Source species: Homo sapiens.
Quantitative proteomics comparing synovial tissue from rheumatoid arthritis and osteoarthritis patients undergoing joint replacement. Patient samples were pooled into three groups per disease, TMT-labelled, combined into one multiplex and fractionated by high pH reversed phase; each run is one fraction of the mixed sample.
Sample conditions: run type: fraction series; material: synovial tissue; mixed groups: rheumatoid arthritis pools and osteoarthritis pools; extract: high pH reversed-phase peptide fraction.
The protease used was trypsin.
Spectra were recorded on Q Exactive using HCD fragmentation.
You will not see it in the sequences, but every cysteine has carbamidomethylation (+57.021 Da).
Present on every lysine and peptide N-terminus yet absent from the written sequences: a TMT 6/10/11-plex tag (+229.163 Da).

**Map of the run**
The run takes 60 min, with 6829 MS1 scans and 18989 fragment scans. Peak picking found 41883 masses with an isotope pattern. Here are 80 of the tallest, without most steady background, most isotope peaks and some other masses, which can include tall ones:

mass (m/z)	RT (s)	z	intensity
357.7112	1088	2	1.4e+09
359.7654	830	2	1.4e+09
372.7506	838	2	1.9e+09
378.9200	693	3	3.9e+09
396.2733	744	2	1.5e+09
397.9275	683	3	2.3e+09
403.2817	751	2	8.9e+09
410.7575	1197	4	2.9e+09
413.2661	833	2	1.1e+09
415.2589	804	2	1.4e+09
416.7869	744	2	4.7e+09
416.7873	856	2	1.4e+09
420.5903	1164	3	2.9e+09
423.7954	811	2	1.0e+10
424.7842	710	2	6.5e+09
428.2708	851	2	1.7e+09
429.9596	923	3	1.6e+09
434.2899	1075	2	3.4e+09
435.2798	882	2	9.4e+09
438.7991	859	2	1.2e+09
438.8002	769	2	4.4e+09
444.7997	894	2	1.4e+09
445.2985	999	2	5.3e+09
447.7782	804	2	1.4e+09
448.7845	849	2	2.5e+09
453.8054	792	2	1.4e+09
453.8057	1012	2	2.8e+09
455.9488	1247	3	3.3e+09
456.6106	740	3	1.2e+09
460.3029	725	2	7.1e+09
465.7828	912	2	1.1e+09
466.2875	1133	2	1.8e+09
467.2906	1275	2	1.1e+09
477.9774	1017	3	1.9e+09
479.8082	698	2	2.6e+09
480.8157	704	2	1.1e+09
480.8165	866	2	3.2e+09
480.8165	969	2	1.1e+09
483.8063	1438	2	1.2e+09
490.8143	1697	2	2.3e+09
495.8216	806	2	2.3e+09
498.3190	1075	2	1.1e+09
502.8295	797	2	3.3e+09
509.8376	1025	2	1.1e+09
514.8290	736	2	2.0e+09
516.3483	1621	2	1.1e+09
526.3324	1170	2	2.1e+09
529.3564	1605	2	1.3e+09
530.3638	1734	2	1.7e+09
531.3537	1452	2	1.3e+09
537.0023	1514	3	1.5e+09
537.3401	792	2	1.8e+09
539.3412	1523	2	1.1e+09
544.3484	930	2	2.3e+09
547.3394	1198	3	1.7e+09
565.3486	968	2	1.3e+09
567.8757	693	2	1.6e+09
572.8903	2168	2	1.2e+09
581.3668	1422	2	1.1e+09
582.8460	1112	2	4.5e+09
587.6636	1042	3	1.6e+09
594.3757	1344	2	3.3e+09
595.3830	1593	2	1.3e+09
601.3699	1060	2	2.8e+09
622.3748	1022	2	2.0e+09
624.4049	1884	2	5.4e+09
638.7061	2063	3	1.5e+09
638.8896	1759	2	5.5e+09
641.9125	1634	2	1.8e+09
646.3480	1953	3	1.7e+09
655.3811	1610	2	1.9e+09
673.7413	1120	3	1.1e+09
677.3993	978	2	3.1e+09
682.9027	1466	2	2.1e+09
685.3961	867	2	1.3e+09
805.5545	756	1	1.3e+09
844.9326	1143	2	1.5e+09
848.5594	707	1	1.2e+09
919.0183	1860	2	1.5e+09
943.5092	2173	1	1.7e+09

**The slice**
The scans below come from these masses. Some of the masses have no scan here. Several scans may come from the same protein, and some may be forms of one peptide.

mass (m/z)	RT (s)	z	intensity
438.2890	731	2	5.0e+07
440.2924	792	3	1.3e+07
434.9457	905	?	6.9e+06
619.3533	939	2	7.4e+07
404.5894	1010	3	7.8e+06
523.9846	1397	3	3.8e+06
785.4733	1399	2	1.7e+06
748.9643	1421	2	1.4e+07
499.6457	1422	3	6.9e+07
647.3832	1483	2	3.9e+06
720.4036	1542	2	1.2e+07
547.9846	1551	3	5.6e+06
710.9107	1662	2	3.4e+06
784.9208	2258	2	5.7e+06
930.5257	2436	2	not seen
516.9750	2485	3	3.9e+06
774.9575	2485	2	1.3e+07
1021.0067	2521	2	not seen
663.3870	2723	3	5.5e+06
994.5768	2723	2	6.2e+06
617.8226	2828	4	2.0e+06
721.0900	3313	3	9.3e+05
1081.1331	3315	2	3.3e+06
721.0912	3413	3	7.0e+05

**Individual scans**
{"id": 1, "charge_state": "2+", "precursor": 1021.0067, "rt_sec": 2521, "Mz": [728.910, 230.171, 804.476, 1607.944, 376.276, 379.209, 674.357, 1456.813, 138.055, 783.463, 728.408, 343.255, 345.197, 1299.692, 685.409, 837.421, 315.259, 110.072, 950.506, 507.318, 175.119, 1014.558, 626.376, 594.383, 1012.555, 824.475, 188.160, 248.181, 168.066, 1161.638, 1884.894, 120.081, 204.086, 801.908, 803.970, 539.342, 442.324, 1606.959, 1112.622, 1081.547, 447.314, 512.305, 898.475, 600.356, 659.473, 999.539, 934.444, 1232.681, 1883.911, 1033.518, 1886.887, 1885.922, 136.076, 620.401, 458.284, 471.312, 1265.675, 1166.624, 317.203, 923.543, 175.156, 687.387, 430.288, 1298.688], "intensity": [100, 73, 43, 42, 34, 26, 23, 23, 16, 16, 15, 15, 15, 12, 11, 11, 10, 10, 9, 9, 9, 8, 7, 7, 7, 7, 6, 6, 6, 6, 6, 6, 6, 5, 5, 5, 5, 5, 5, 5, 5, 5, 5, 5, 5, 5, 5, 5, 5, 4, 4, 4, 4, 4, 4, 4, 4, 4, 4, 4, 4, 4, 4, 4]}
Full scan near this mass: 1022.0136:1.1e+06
Likeliest peptide: LQESCSVCLAGLDGFR
Confidence in the match: 90%
From: EMILIN-1 (EMILIN1, Q9Y6C2)
Peak annotations: {"175.12": "y1", "379.21": "y3", "343.26": "b1", "471.31": "b2", "600.36": "b3", "687.39": "b4", "934.44": "b6", "1033.52": "b7", "315.26": "a1", "120.08": "F immonium", "230.17": "tag ion"}

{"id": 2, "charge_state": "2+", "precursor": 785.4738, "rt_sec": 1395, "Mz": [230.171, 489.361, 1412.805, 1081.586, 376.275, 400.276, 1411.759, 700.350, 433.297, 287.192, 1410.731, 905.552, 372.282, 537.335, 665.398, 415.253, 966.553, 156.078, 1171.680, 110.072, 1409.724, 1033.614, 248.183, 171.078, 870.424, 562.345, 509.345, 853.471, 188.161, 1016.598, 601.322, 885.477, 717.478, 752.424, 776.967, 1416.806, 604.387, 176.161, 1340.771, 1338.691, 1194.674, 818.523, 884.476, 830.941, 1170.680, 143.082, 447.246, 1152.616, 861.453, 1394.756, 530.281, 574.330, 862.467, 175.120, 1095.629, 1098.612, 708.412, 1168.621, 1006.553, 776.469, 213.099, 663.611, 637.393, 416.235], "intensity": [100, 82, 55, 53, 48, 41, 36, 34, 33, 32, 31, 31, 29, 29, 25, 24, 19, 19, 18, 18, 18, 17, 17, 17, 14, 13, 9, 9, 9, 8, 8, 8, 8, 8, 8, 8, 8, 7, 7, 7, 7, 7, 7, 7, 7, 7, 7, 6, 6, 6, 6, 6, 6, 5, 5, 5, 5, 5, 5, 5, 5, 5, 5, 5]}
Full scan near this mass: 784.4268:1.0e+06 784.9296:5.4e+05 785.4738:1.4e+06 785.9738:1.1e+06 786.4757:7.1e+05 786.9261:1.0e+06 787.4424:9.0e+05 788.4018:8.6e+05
Likeliest peptide: GIHQSTIDLK
Confidence in the match: 99%
From: E3 ubiquitin/ISG15 ligase TRIM25 (TRIM25, Q14258)
Peak annotations: {"376.28": "y1", "489.36": "y2", "604.39": "y3", "717.48": "y4", "818.52": "y5", "905.55": "y6", "1033.61": "y7", "1170.68": "y8", "287.19": "b1", "400.28": "b2", "537.34": "b3", "665.40": "b4", "752.42": "b5", "853.47": "b6", "966.55": "b7", "1081.59": "b8", "1194.67": "b9", "1016.60": "y7-17", "372.28": "a2", "509.35": "a3", "776.47": "parent-18(2+)", "776.97": "parent-17(2+)", "110.07": "H immonium", "230.17": "tag ion"}

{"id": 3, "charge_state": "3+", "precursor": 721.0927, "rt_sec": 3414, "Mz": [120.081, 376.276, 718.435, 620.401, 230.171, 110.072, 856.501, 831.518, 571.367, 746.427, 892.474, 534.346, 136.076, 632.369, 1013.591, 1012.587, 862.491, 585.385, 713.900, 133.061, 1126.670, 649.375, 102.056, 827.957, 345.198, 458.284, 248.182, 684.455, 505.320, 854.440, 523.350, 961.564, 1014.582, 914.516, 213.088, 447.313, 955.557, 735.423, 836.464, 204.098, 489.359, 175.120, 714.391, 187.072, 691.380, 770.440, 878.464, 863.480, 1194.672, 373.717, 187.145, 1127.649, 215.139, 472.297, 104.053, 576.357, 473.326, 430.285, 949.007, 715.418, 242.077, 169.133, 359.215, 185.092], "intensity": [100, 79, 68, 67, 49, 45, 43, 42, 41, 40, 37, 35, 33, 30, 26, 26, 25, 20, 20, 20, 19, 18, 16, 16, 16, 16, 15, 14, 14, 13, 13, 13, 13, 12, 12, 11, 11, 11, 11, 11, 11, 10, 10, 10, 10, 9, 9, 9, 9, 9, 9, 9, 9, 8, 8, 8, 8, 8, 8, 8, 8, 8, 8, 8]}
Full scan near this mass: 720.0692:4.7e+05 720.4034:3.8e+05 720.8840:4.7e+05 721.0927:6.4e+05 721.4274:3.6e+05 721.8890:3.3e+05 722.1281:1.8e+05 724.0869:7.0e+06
Likeliest peptide: EILVGDVGVTITDPFK
Confidence in the match: 99%
From: Destrin (DSTN, P60981)
Peak annotations: {"376.28": "y1", "523.35": "y2", "620.40": "y3", "735.42": "y4", "836.46": "y5", "359.22": "b1", "472.30": "b2", "585.39": "b3", "684.46": "b4", "856.50": "b6", "955.56": "b7", "1012.59": "b8", "1194.67": "b10-18", "715.42": "parent-17(3+)", "102.06": "E immonium", "120.08": "F immonium", "230.17": "tag ion", "1013.59": "b8 13C"}

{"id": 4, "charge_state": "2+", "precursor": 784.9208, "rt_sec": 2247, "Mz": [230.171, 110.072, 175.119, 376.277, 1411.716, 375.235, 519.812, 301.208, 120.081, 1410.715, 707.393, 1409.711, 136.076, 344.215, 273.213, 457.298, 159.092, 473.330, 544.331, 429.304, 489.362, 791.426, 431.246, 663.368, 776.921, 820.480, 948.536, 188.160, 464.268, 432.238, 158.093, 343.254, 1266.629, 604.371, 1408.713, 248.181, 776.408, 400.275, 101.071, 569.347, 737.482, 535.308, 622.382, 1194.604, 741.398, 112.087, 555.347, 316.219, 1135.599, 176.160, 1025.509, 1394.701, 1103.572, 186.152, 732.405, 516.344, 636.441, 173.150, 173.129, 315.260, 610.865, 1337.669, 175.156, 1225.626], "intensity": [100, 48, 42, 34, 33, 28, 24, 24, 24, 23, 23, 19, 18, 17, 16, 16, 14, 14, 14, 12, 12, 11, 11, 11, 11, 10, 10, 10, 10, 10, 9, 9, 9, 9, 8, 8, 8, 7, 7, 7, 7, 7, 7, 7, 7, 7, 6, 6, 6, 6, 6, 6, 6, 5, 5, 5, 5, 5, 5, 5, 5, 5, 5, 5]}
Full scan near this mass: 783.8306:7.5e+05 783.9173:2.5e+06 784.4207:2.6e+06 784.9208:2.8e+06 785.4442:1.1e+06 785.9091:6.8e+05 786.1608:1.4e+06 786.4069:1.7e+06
Likeliest peptide: NTVYLQMN(+0.98)SLR
Confidence in the match: 98%
From: Immunoglobulin alpha-2 heavy chain (P0DOX2)
Peak annotations: {"175.12": "y1", "375.24": "y3", "1025.51": "y8", "1225.63": "y10", "344.22": "b1", "544.33": "b3", "707.39": "b4", "820.48": "b5", "948.54": "b6", "1194.60": "b8", "158.09": "y1-17", "316.22": "a1", "776.41": "parent-17(2+)", "101.07": "Q immonium", "112.09": "R-17 immonium", "136.08": "Y immonium", "230.17": "tag ion"}

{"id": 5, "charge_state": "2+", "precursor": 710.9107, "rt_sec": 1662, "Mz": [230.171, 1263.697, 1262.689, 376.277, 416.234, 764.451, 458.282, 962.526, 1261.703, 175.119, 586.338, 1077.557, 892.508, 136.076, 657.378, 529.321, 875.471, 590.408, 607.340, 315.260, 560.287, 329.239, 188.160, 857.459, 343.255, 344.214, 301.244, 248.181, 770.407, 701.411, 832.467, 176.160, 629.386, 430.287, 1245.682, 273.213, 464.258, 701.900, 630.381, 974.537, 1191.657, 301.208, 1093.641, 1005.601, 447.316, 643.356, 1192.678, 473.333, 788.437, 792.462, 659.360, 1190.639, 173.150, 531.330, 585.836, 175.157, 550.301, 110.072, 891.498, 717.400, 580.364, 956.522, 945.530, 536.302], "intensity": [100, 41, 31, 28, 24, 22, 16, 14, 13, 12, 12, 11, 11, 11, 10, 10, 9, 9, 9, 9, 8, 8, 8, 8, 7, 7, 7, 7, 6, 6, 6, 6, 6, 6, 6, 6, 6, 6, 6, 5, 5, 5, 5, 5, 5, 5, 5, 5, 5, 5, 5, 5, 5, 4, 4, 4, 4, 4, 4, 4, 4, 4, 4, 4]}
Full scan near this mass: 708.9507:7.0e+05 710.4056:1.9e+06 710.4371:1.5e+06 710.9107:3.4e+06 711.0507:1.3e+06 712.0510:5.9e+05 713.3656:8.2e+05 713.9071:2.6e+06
Likeliest peptide: ADIGAPSGFK
Confidence in the match: 85%
From: Actin nucleation-promoting factor WAS (WAS, P42768)
Peak annotations: {"376.28": "y1", "580.36": "y3", "764.45": "y5", "892.51": "y7", "1005.60": "y8", "301.21": "b1", "416.23": "b2", "529.32": "b3", "586.34": "b4", "657.38": "b5", "273.21": "a1", "629.39": "a5", "701.90": "parent-18(2+)", "230.17": "tag ion"}
Likely co-fragmented peptide: IDATSASVLASR/2 at m/z 710.40, with y1 175.12, b2 458.28, b5 717.40, b6 788.44, b7 875.47, y10 962.53, b8 974.54, y11 1077.56

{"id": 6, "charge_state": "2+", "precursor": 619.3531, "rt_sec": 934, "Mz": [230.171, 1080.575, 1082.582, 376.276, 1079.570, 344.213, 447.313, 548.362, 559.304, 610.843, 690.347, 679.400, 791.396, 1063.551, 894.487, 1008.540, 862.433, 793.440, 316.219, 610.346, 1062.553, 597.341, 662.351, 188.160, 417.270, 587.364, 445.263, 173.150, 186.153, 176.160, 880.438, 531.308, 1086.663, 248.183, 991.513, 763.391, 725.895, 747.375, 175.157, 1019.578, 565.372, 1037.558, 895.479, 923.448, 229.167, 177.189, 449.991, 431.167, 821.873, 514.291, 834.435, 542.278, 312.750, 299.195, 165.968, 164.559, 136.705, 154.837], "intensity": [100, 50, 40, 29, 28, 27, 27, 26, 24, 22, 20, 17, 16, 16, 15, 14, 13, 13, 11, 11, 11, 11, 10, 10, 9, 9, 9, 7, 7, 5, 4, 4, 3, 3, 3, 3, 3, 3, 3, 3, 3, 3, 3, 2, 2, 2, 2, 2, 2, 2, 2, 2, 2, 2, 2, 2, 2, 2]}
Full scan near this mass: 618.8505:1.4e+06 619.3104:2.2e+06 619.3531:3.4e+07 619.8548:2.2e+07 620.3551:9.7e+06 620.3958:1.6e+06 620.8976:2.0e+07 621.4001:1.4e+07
Likeliest peptide: NTNMTAK
Confidence in the match: 99%
From: Plectin (PLEC, Q15149)
Peak annotations: {"376.28": "y1", "447.31": "y2", "548.36": "y3", "679.40": "y4", "793.44": "y5", "894.49": "y6", "344.21": "b1", "445.26": "b2", "559.30": "b3", "690.35": "b4", "791.40": "b5", "862.43": "b6", "542.28": "b3-17", "316.22": "a1", "417.27": "a2", "531.31": "a3", "662.35": "a4", "834.44": "a6", "610.35": "parent-18(2+)", "610.84": "parent-17(2+)", "230.17": "tag ion"}

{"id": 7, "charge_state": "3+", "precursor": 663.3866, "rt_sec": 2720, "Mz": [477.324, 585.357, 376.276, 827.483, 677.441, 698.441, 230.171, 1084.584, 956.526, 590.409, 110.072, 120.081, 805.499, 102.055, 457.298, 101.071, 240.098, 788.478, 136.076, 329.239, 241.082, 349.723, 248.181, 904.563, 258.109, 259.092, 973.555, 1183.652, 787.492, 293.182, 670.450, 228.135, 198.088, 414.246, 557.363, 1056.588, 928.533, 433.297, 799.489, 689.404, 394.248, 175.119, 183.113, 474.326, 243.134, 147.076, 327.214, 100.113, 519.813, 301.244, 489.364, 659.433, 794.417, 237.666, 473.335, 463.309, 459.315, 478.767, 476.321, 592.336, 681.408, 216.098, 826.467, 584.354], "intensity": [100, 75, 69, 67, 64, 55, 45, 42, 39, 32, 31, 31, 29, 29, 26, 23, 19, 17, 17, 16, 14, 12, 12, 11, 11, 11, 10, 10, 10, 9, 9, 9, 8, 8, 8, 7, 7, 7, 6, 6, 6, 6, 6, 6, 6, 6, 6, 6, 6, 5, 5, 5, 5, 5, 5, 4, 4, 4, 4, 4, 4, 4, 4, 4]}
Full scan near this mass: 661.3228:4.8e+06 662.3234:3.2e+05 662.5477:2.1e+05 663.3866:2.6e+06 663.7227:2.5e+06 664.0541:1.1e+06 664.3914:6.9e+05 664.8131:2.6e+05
Likeliest peptide: VQQLEEQVQSLTK
Confidence in the match: 99%
From: EMILIN-1 (EMILIN1, Q9Y6C2)
Peak annotations: {"376.28": "y1", "477.32": "y2", "590.41": "y3", "677.44": "y4", "805.50": "y5", "904.56": "y6", "329.24": "b1", "457.30": "b2", "585.36": "b3", "698.44": "b4", "827.48": "b5", "956.53": "b6", "1084.58": "b7", "1183.65": "b8", "459.32": "y2-18", "659.43": "y4-18", "787.49": "y5-18", "788.48": "y5-17", "394.25": "y5-18(2+)", "681.41": "b4-17", "301.24": "a1", "557.36": "a3", "670.45": "a4", "799.49": "a5", "928.53": "a6", "1056.59": "a7", "198.09": "int. QS-18", "216.10": "int. QS", "228.14": "int. QV", "240.10": "int. EQ-18", "241.08": "int. EE-18", "243.13": "int. LE", "258.11": "int. EQ", "259.09": "int. EE", "101.07": "Q immonium", "102.06": "E immonium", "230.17": "tag ion"}

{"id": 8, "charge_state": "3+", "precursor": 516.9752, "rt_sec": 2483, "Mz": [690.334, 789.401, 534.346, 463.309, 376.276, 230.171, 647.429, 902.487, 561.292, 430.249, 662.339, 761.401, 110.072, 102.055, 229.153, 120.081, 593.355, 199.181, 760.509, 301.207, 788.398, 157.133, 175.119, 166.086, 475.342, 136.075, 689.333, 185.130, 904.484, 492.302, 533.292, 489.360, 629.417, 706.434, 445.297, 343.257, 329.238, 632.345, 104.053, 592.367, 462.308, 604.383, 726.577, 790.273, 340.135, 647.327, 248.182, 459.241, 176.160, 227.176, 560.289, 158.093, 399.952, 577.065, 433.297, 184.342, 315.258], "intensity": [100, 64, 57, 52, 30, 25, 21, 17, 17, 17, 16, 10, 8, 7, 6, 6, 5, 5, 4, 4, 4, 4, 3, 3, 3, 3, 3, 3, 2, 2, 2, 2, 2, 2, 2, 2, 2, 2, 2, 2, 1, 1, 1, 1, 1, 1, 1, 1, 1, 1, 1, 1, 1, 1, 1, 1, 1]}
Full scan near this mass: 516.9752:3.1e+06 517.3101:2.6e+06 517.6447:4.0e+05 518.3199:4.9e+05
Likeliest peptide: AEMEVLLASK
Confidence in the match: 99%
From: Plectin (PLEC, Q15149)
Peak annotations: {"376.28": "y1", "463.31": "y2", "534.35": "y3", "647.43": "y4", "760.51": "y5", "301.21": "b1", "430.25": "b2", "561.29": "b3", "690.33": "b4", "789.40": "b5", "902.49": "b6", "445.30": "y2-18", "629.42": "y4-18", "533.29": "a3", "662.34": "a4", "157.13": "int. LA-28", "185.13": "int. LA", "199.18": "int. LL-28", "227.18": "int. LL", "102.06": "E immonium", "104.05": "M immonium", "230.17": "tag ion"}

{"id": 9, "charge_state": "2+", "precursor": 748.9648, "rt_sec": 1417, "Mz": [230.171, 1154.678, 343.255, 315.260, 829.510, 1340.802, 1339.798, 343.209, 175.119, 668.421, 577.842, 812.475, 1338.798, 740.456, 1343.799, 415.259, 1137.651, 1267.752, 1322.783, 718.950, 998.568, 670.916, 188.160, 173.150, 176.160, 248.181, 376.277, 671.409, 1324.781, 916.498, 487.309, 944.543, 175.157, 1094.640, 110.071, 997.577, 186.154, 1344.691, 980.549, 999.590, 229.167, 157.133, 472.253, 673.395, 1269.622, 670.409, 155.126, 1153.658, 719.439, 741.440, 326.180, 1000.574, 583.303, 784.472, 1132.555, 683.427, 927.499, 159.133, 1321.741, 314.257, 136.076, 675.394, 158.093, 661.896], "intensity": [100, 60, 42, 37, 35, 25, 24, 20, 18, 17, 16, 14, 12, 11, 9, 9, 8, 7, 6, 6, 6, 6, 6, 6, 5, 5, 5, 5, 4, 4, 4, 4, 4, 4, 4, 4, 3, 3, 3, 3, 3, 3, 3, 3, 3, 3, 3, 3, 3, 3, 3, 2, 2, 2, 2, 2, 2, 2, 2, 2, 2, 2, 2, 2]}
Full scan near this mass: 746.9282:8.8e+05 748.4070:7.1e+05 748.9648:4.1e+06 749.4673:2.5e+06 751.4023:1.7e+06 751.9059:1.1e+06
Likeliest peptide: LPLDKEPAR
Confidence in the match: 99%
From: Plectin (PLEC, Q15149)
Peak annotations: {"175.12": "y1", "343.21": "y3", "472.25": "y4", "829.51": "y5", "415.26": "y5(2+)", "944.54": "y6", "1154.68": "y8", "577.84": "y8(2+)", "343.26": "b1", "668.42": "b4", "158.09": "y1-17", "326.18": "y3-17", "1137.65": "y8-17", "315.26": "a1", "740.46": "parent-17(2+)", "487.31": "int. KE", "683.43": "int. PLDK", "812.48": "int. PLDKE", "230.17": "tag ion"}

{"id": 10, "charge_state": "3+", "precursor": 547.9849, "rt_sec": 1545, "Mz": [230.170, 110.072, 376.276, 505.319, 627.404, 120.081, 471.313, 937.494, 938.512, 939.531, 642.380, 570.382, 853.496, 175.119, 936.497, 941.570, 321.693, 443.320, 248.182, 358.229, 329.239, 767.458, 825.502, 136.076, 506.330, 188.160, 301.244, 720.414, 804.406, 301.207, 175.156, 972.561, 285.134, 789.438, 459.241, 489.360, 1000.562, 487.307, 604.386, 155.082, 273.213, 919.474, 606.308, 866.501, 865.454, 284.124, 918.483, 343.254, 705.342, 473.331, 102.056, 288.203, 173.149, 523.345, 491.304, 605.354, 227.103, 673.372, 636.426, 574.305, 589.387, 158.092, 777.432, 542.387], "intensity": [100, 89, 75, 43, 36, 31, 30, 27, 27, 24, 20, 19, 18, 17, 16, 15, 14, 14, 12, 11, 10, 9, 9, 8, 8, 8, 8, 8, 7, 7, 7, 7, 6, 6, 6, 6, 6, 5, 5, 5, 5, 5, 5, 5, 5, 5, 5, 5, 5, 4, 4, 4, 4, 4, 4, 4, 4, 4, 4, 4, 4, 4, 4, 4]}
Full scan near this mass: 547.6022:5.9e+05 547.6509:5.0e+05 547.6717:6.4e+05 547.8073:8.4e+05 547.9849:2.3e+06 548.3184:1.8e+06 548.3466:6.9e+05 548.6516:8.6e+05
Likeliest peptide: AGLVGPEFHEK
Confidence in the match: 99%
From: Plectin (PLEC, Q15149)
Peak annotations: {"376.28": "y1", "505.32": "y2", "642.38": "y3", "321.69": "y3(2+)", "918.48": "y5", "301.21": "b1", "358.23": "b2", "471.31": "b3", "570.38": "b4", "627.40": "b5", "853.50": "b7", "1000.56": "b8", "487.31": "y2-18", "273.21": "a1", "443.32": "a3", "542.39": "a4", "825.50": "a7", "155.08": "int. GP", "227.10": "int. PE", "284.12": "int. GPE", "285.13": "int. FH", "102.06": "E immonium", "110.07": "H immonium", "120.08": "F immonium", "230.17": "tag ion"}

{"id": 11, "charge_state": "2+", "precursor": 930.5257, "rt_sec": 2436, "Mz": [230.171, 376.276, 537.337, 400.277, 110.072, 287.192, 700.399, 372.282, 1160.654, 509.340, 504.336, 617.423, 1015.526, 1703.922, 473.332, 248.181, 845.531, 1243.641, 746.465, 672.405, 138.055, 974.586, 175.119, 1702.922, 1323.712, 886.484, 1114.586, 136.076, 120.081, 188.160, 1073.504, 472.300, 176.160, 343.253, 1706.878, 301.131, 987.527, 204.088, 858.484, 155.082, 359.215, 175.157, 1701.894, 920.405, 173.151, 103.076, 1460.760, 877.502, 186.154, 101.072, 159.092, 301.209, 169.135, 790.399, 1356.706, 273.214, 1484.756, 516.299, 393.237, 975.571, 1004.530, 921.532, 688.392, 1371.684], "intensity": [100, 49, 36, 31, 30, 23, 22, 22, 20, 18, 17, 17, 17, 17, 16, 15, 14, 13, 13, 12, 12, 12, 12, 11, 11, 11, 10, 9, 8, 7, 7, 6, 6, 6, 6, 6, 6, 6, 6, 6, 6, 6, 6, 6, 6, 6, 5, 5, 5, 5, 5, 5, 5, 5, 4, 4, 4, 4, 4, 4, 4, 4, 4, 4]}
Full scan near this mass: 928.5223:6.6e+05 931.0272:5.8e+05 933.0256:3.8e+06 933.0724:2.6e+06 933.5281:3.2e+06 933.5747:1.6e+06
Likeliest peptide: GIHYWEVELQK
Confidence in the match: 99%
From: E3 ubiquitin/ISG15 ligase TRIM25 (TRIM25, Q14258)
Peak annotations: {"376.28": "y1", "504.34": "y2", "617.42": "y3", "746.47": "y4", "845.53": "y5", "974.59": "y6", "1160.65": "y7", "1323.71": "y8", "1460.76": "y9", "287.19": "b1", "400.28": "b2", "537.34": "b3", "700.40": "b4", "886.48": "b5", "1015.53": "b6", "1114.59": "b7", "1243.64": "b8", "1356.71": "b9", "1484.76": "b10", "372.28": "a2", "509.34": "a3", "672.41": "a4", "858.48": "a5", "987.53": "a6", "921.53": "parent-18(2+)", "301.13": "int. HY", "101.07": "Q immonium", "110.07": "H immonium", "136.08": "Y immonium", "159.09": "W immonium", "230.17": "tag ion"}

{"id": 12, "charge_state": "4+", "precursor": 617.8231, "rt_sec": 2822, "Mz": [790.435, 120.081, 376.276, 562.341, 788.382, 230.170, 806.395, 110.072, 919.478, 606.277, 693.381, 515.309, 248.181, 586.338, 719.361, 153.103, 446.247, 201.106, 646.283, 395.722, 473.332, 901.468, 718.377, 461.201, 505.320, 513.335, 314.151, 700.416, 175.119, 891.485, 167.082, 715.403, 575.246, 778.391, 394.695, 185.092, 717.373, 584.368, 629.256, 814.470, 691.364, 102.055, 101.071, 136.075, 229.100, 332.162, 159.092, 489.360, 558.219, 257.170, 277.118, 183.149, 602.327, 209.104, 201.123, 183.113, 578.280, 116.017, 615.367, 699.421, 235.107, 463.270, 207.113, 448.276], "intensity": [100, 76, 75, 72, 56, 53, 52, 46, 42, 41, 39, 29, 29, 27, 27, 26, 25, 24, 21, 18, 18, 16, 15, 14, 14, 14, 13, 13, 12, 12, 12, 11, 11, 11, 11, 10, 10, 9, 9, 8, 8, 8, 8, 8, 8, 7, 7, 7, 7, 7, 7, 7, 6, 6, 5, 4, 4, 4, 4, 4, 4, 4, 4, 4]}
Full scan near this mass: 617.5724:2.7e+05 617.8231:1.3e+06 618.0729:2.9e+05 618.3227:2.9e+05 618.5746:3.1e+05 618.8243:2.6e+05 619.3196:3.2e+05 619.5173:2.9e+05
Likeliest peptide: TDCLSLPSFENAIPMGEK picked at isotope +1
Confidence in the match: 98%
From: Complement factor H (CFH, P08603)
Peak annotations: {"376.28": "y1", "505.32": "y2", "562.34": "y3", "693.38": "y4", "790.44": "y5", "395.72": "y5(2+)", "446.25": "b2", "606.28": "b3", "719.36": "b4", "806.40": "b5", "919.48": "b6", "717.37": "y11-18(2+)", "788.38": "b5-18", "901.47": "b6-18", "578.28": "a3", "691.36": "a4", "891.49": "a6", "167.08": "int. PS-18", "183.11": "int. LS-18", "185.09": "int. PS", "201.11": "int. PM-28", "201.12": "int. LS", "207.11": "int. SF-28", "229.10": "int. PM", "235.11": "int. SF", "277.12": "int. FE", "314.15": "int. PSF-18", "332.16": "int. PSF", "461.20": "int. PSFE", "575.25": "int. PSFEN", "646.28": "int. PSFENA", "102.06": "E immonium", "120.08": "F immonium", "230.17": "tag ion"}

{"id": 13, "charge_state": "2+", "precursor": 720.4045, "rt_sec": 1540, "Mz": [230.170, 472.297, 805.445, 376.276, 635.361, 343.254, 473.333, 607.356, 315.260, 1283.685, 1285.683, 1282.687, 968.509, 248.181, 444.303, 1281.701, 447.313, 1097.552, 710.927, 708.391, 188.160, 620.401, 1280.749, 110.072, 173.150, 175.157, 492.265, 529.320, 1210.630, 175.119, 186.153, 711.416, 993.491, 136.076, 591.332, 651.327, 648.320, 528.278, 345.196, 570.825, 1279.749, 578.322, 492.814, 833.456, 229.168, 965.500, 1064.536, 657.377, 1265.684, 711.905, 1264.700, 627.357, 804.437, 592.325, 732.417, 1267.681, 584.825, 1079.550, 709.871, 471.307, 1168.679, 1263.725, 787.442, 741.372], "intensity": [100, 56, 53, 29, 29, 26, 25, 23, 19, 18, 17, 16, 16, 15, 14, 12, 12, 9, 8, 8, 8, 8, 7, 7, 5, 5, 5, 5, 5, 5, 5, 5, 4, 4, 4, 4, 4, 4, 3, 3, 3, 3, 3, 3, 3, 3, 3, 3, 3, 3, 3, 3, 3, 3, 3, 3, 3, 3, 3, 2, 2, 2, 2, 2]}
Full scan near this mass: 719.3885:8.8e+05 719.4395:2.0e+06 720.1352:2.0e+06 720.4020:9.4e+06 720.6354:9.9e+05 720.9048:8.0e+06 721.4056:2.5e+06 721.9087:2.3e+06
Likeliest peptide: LEYPTCAK
Confidence in the match: 99%
From: Complement factor H (CFH, P08603) (or a close relative)
Peak annotations: {"376.28": "y1", "447.31": "y2", "708.39": "y4", "805.45": "y5", "968.51": "y6", "1097.55": "y7", "343.25": "b1", "472.30": "b2", "635.36": "b3", "732.42": "b4", "833.46": "b5", "993.49": "b6", "1064.54": "b7", "787.44": "y5-18", "1079.55": "y7-18", "315.26": "a1", "444.30": "a2", "965.50": "a6", "136.08": "Y immonium", "230.17": "tag ion"}

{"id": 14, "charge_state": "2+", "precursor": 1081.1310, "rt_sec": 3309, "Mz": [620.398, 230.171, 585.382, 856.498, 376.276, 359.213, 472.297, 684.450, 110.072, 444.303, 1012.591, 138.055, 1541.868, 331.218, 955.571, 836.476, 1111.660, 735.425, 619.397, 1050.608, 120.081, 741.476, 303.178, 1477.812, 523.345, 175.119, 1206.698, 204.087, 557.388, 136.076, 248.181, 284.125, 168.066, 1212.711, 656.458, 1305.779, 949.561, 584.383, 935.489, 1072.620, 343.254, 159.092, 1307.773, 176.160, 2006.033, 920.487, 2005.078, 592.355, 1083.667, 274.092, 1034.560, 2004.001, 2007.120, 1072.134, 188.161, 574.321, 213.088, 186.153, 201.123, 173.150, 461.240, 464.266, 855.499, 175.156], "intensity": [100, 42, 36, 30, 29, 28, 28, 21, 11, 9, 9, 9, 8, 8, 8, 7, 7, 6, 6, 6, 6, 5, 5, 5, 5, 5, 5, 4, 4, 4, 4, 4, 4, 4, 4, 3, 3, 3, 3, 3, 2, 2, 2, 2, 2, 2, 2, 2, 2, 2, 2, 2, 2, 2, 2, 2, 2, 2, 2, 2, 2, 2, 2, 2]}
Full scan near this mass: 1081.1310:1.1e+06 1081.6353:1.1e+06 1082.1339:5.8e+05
Same neutral mass as scan 3, at another charge, but 2 min earlier. The peaks in common include scan 3's b6, b7, b8, y1, y2, y3, y4 and y5.
Likeliest peptide: EILVGDVGVTITDPFK
Confidence in the match: 99%
From: Destrin (DSTN, P60981)
Peak annotations: {"376.28": "y1", "523.35": "y2", "620.40": "y3", "735.43": "y4", "836.48": "y5", "949.56": "y6", "1050.61": "y7", "1206.70": "y9", "1305.78": "y10", "1477.81": "y12", "359.21": "b1", "472.30": "b2", "585.38": "b3", "684.45": "b4", "741.48": "b5", "856.50": "b6", "955.57": "b7", "1012.59": "b8", "1111.66": "b9", "1212.71": "b10", "1541.87": "b13", "1307.77": "b11-18", "331.22": "a1", "444.30": "a2", "557.39": "a3", "656.46": "a4", "1083.67": "a9", "1072.13": "parent-18(2+)", "1072.62": "parent-17(2+)", "201.12": "int. VT", "213.09": "int. DP", "120.08": "F immonium", "230.17": "tag ion"}

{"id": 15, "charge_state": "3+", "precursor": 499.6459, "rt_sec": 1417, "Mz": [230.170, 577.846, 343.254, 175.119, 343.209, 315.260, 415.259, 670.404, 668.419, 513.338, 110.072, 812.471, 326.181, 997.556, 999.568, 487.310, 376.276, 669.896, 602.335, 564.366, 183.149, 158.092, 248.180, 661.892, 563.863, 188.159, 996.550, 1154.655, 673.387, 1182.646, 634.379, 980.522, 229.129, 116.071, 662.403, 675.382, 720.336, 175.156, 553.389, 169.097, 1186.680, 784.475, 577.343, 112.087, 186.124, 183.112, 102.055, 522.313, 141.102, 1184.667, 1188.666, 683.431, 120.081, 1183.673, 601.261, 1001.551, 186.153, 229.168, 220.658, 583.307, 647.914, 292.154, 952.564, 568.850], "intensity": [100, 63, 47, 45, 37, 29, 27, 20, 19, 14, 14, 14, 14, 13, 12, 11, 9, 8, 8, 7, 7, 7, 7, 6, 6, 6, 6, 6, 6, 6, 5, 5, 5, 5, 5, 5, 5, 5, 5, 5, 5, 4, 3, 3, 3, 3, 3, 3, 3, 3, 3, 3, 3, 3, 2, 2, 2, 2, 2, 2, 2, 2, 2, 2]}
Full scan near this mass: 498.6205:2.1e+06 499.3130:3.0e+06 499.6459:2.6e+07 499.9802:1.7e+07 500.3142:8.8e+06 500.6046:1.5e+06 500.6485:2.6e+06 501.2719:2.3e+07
The same neutral mass as scan 9, in a different charge state and at about the same time. Recurring here: scan 9's b1, b4, y1, y3, y5(2+) and y8(2+).
Likeliest peptide: LPLDKEPAR
Confidence in the match: 99%
From: Plectin (PLEC, Q15149)
Peak annotations: {"175.12": "y1", "343.21": "y3", "415.26": "y5(2+)", "577.85": "y8(2+)", "343.25": "b1", "553.39": "b3", "668.42": "b4", "513.34": "b5(2+)", "158.09": "y1-17", "229.13": "y2-17", "326.18": "y3-17", "812.47": "y5-17", "568.85": "b6-18(2+)", "315.26": "a1", "141.10": "int. PA-28", "169.10": "int. PA", "487.31": "int. KE", "602.34": "int. DKE", "683.43": "int. PLDK", "102.06": "E immonium", "112.09": "R-17 immonium", "230.17": "tag ion"}

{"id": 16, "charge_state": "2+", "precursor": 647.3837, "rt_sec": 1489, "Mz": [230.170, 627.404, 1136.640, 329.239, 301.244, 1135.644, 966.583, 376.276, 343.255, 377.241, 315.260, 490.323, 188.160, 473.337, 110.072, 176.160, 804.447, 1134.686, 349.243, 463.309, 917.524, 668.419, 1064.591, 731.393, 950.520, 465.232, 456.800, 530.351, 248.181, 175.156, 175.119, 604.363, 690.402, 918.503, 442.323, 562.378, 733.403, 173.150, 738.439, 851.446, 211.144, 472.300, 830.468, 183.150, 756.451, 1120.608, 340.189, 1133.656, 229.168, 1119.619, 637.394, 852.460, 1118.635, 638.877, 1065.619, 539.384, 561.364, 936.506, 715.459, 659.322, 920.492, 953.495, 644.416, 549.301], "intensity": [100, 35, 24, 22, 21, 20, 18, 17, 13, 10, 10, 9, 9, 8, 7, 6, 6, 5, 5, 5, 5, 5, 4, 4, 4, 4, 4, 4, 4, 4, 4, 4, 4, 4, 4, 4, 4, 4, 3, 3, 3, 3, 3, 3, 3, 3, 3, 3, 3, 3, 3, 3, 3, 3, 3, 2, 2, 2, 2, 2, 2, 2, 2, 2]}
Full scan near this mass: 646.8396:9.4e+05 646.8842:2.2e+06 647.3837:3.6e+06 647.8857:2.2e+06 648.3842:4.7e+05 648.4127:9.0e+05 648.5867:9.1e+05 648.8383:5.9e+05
Likeliest peptide: FLAENNK
Confidence in the match: 90%
From: VPS35 endosomal protein-sorting factor-like (VPS35L, Q7Z3J2)
Peak annotations: {"376.28": "y1", "604.36": "y3", "733.40": "y4", "917.52": "y6", "377.24": "b1", "490.32": "b2", "561.36": "b3", "690.40": "b4", "804.45": "b5", "918.50": "b6", "349.24": "a1", "638.88": "parent-17(2+)", "230.17": "tag ion"}

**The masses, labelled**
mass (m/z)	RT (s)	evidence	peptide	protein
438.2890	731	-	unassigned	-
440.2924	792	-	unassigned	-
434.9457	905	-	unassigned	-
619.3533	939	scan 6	NTNMTAK	PLEC
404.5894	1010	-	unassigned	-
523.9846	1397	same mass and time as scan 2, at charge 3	GIHQSTIDLK	TRIM25
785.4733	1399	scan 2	GIHQSTIDLK	TRIM25
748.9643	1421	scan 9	LPLDKEPAR	PLEC
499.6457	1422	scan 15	LPLDKEPAR	PLEC
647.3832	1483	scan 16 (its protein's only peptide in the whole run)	FLAENNK	VPS35L (rests on one peptide)
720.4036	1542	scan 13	LEYPTCAK	CFH (or a close relative)
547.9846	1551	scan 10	AGLVGPEFHEK	PLEC
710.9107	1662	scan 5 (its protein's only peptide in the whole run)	ADIGAPSGFK	WAS (rests on one peptide)
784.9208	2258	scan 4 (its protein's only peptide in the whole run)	NTVYLQMN(+0.98)SLR	Immunoglobulin alpha-2 heavy chain (P0DOX2) (rests on one peptide)
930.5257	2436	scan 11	GIHYWEVELQK	TRIM25
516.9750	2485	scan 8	AEMEVLLASK	PLEC
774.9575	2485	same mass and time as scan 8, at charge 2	AEMEVLLASK	PLEC
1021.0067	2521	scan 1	LQESCSVCLAGLDGFR	EMILIN1
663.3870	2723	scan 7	VQQLEEQVQSLTK	EMILIN1
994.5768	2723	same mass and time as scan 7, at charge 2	VQQLEEQVQSLTK	EMILIN1
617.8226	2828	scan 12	TDCLSLPSFENAIPMGEK picked at isotope +1	CFH
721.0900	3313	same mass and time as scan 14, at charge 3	EILVGDVGVTITDPFK	DSTN
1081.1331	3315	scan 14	EILVGDVGVTITDPFK	DSTN
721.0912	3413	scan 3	EILVGDVGVTITDPFK	DSTN

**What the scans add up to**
- Scans 1 and 7: 2 peptides of EMILIN-1 (EMILIN1, Q9Y6C2). These scans cover residues 178-190 and 298-313 of its 1016 residues.
- Scans 2 and 11: 2 peptides of E3 ubiquitin/ISG15 ligase TRIM25 (TRIM25, Q14258). These scans cover residues 336-345 and 510-520 of its 630 residues.
- Scans 6, 8, 9, 10 and 15: 4 peptides of Plectin (PLEC, Q15149). These scans cover residues 785-791, 1146-1154, 1899-1908 and 3221-3231 of its 4684 residues.
- Scans 12 and 13: 2 peptides of Complement factor H (CFH, P08603). These scans cover residues 987-1004 and 1223-1230 of its 1231 residues. 1 of the peptides could also come from a close relative.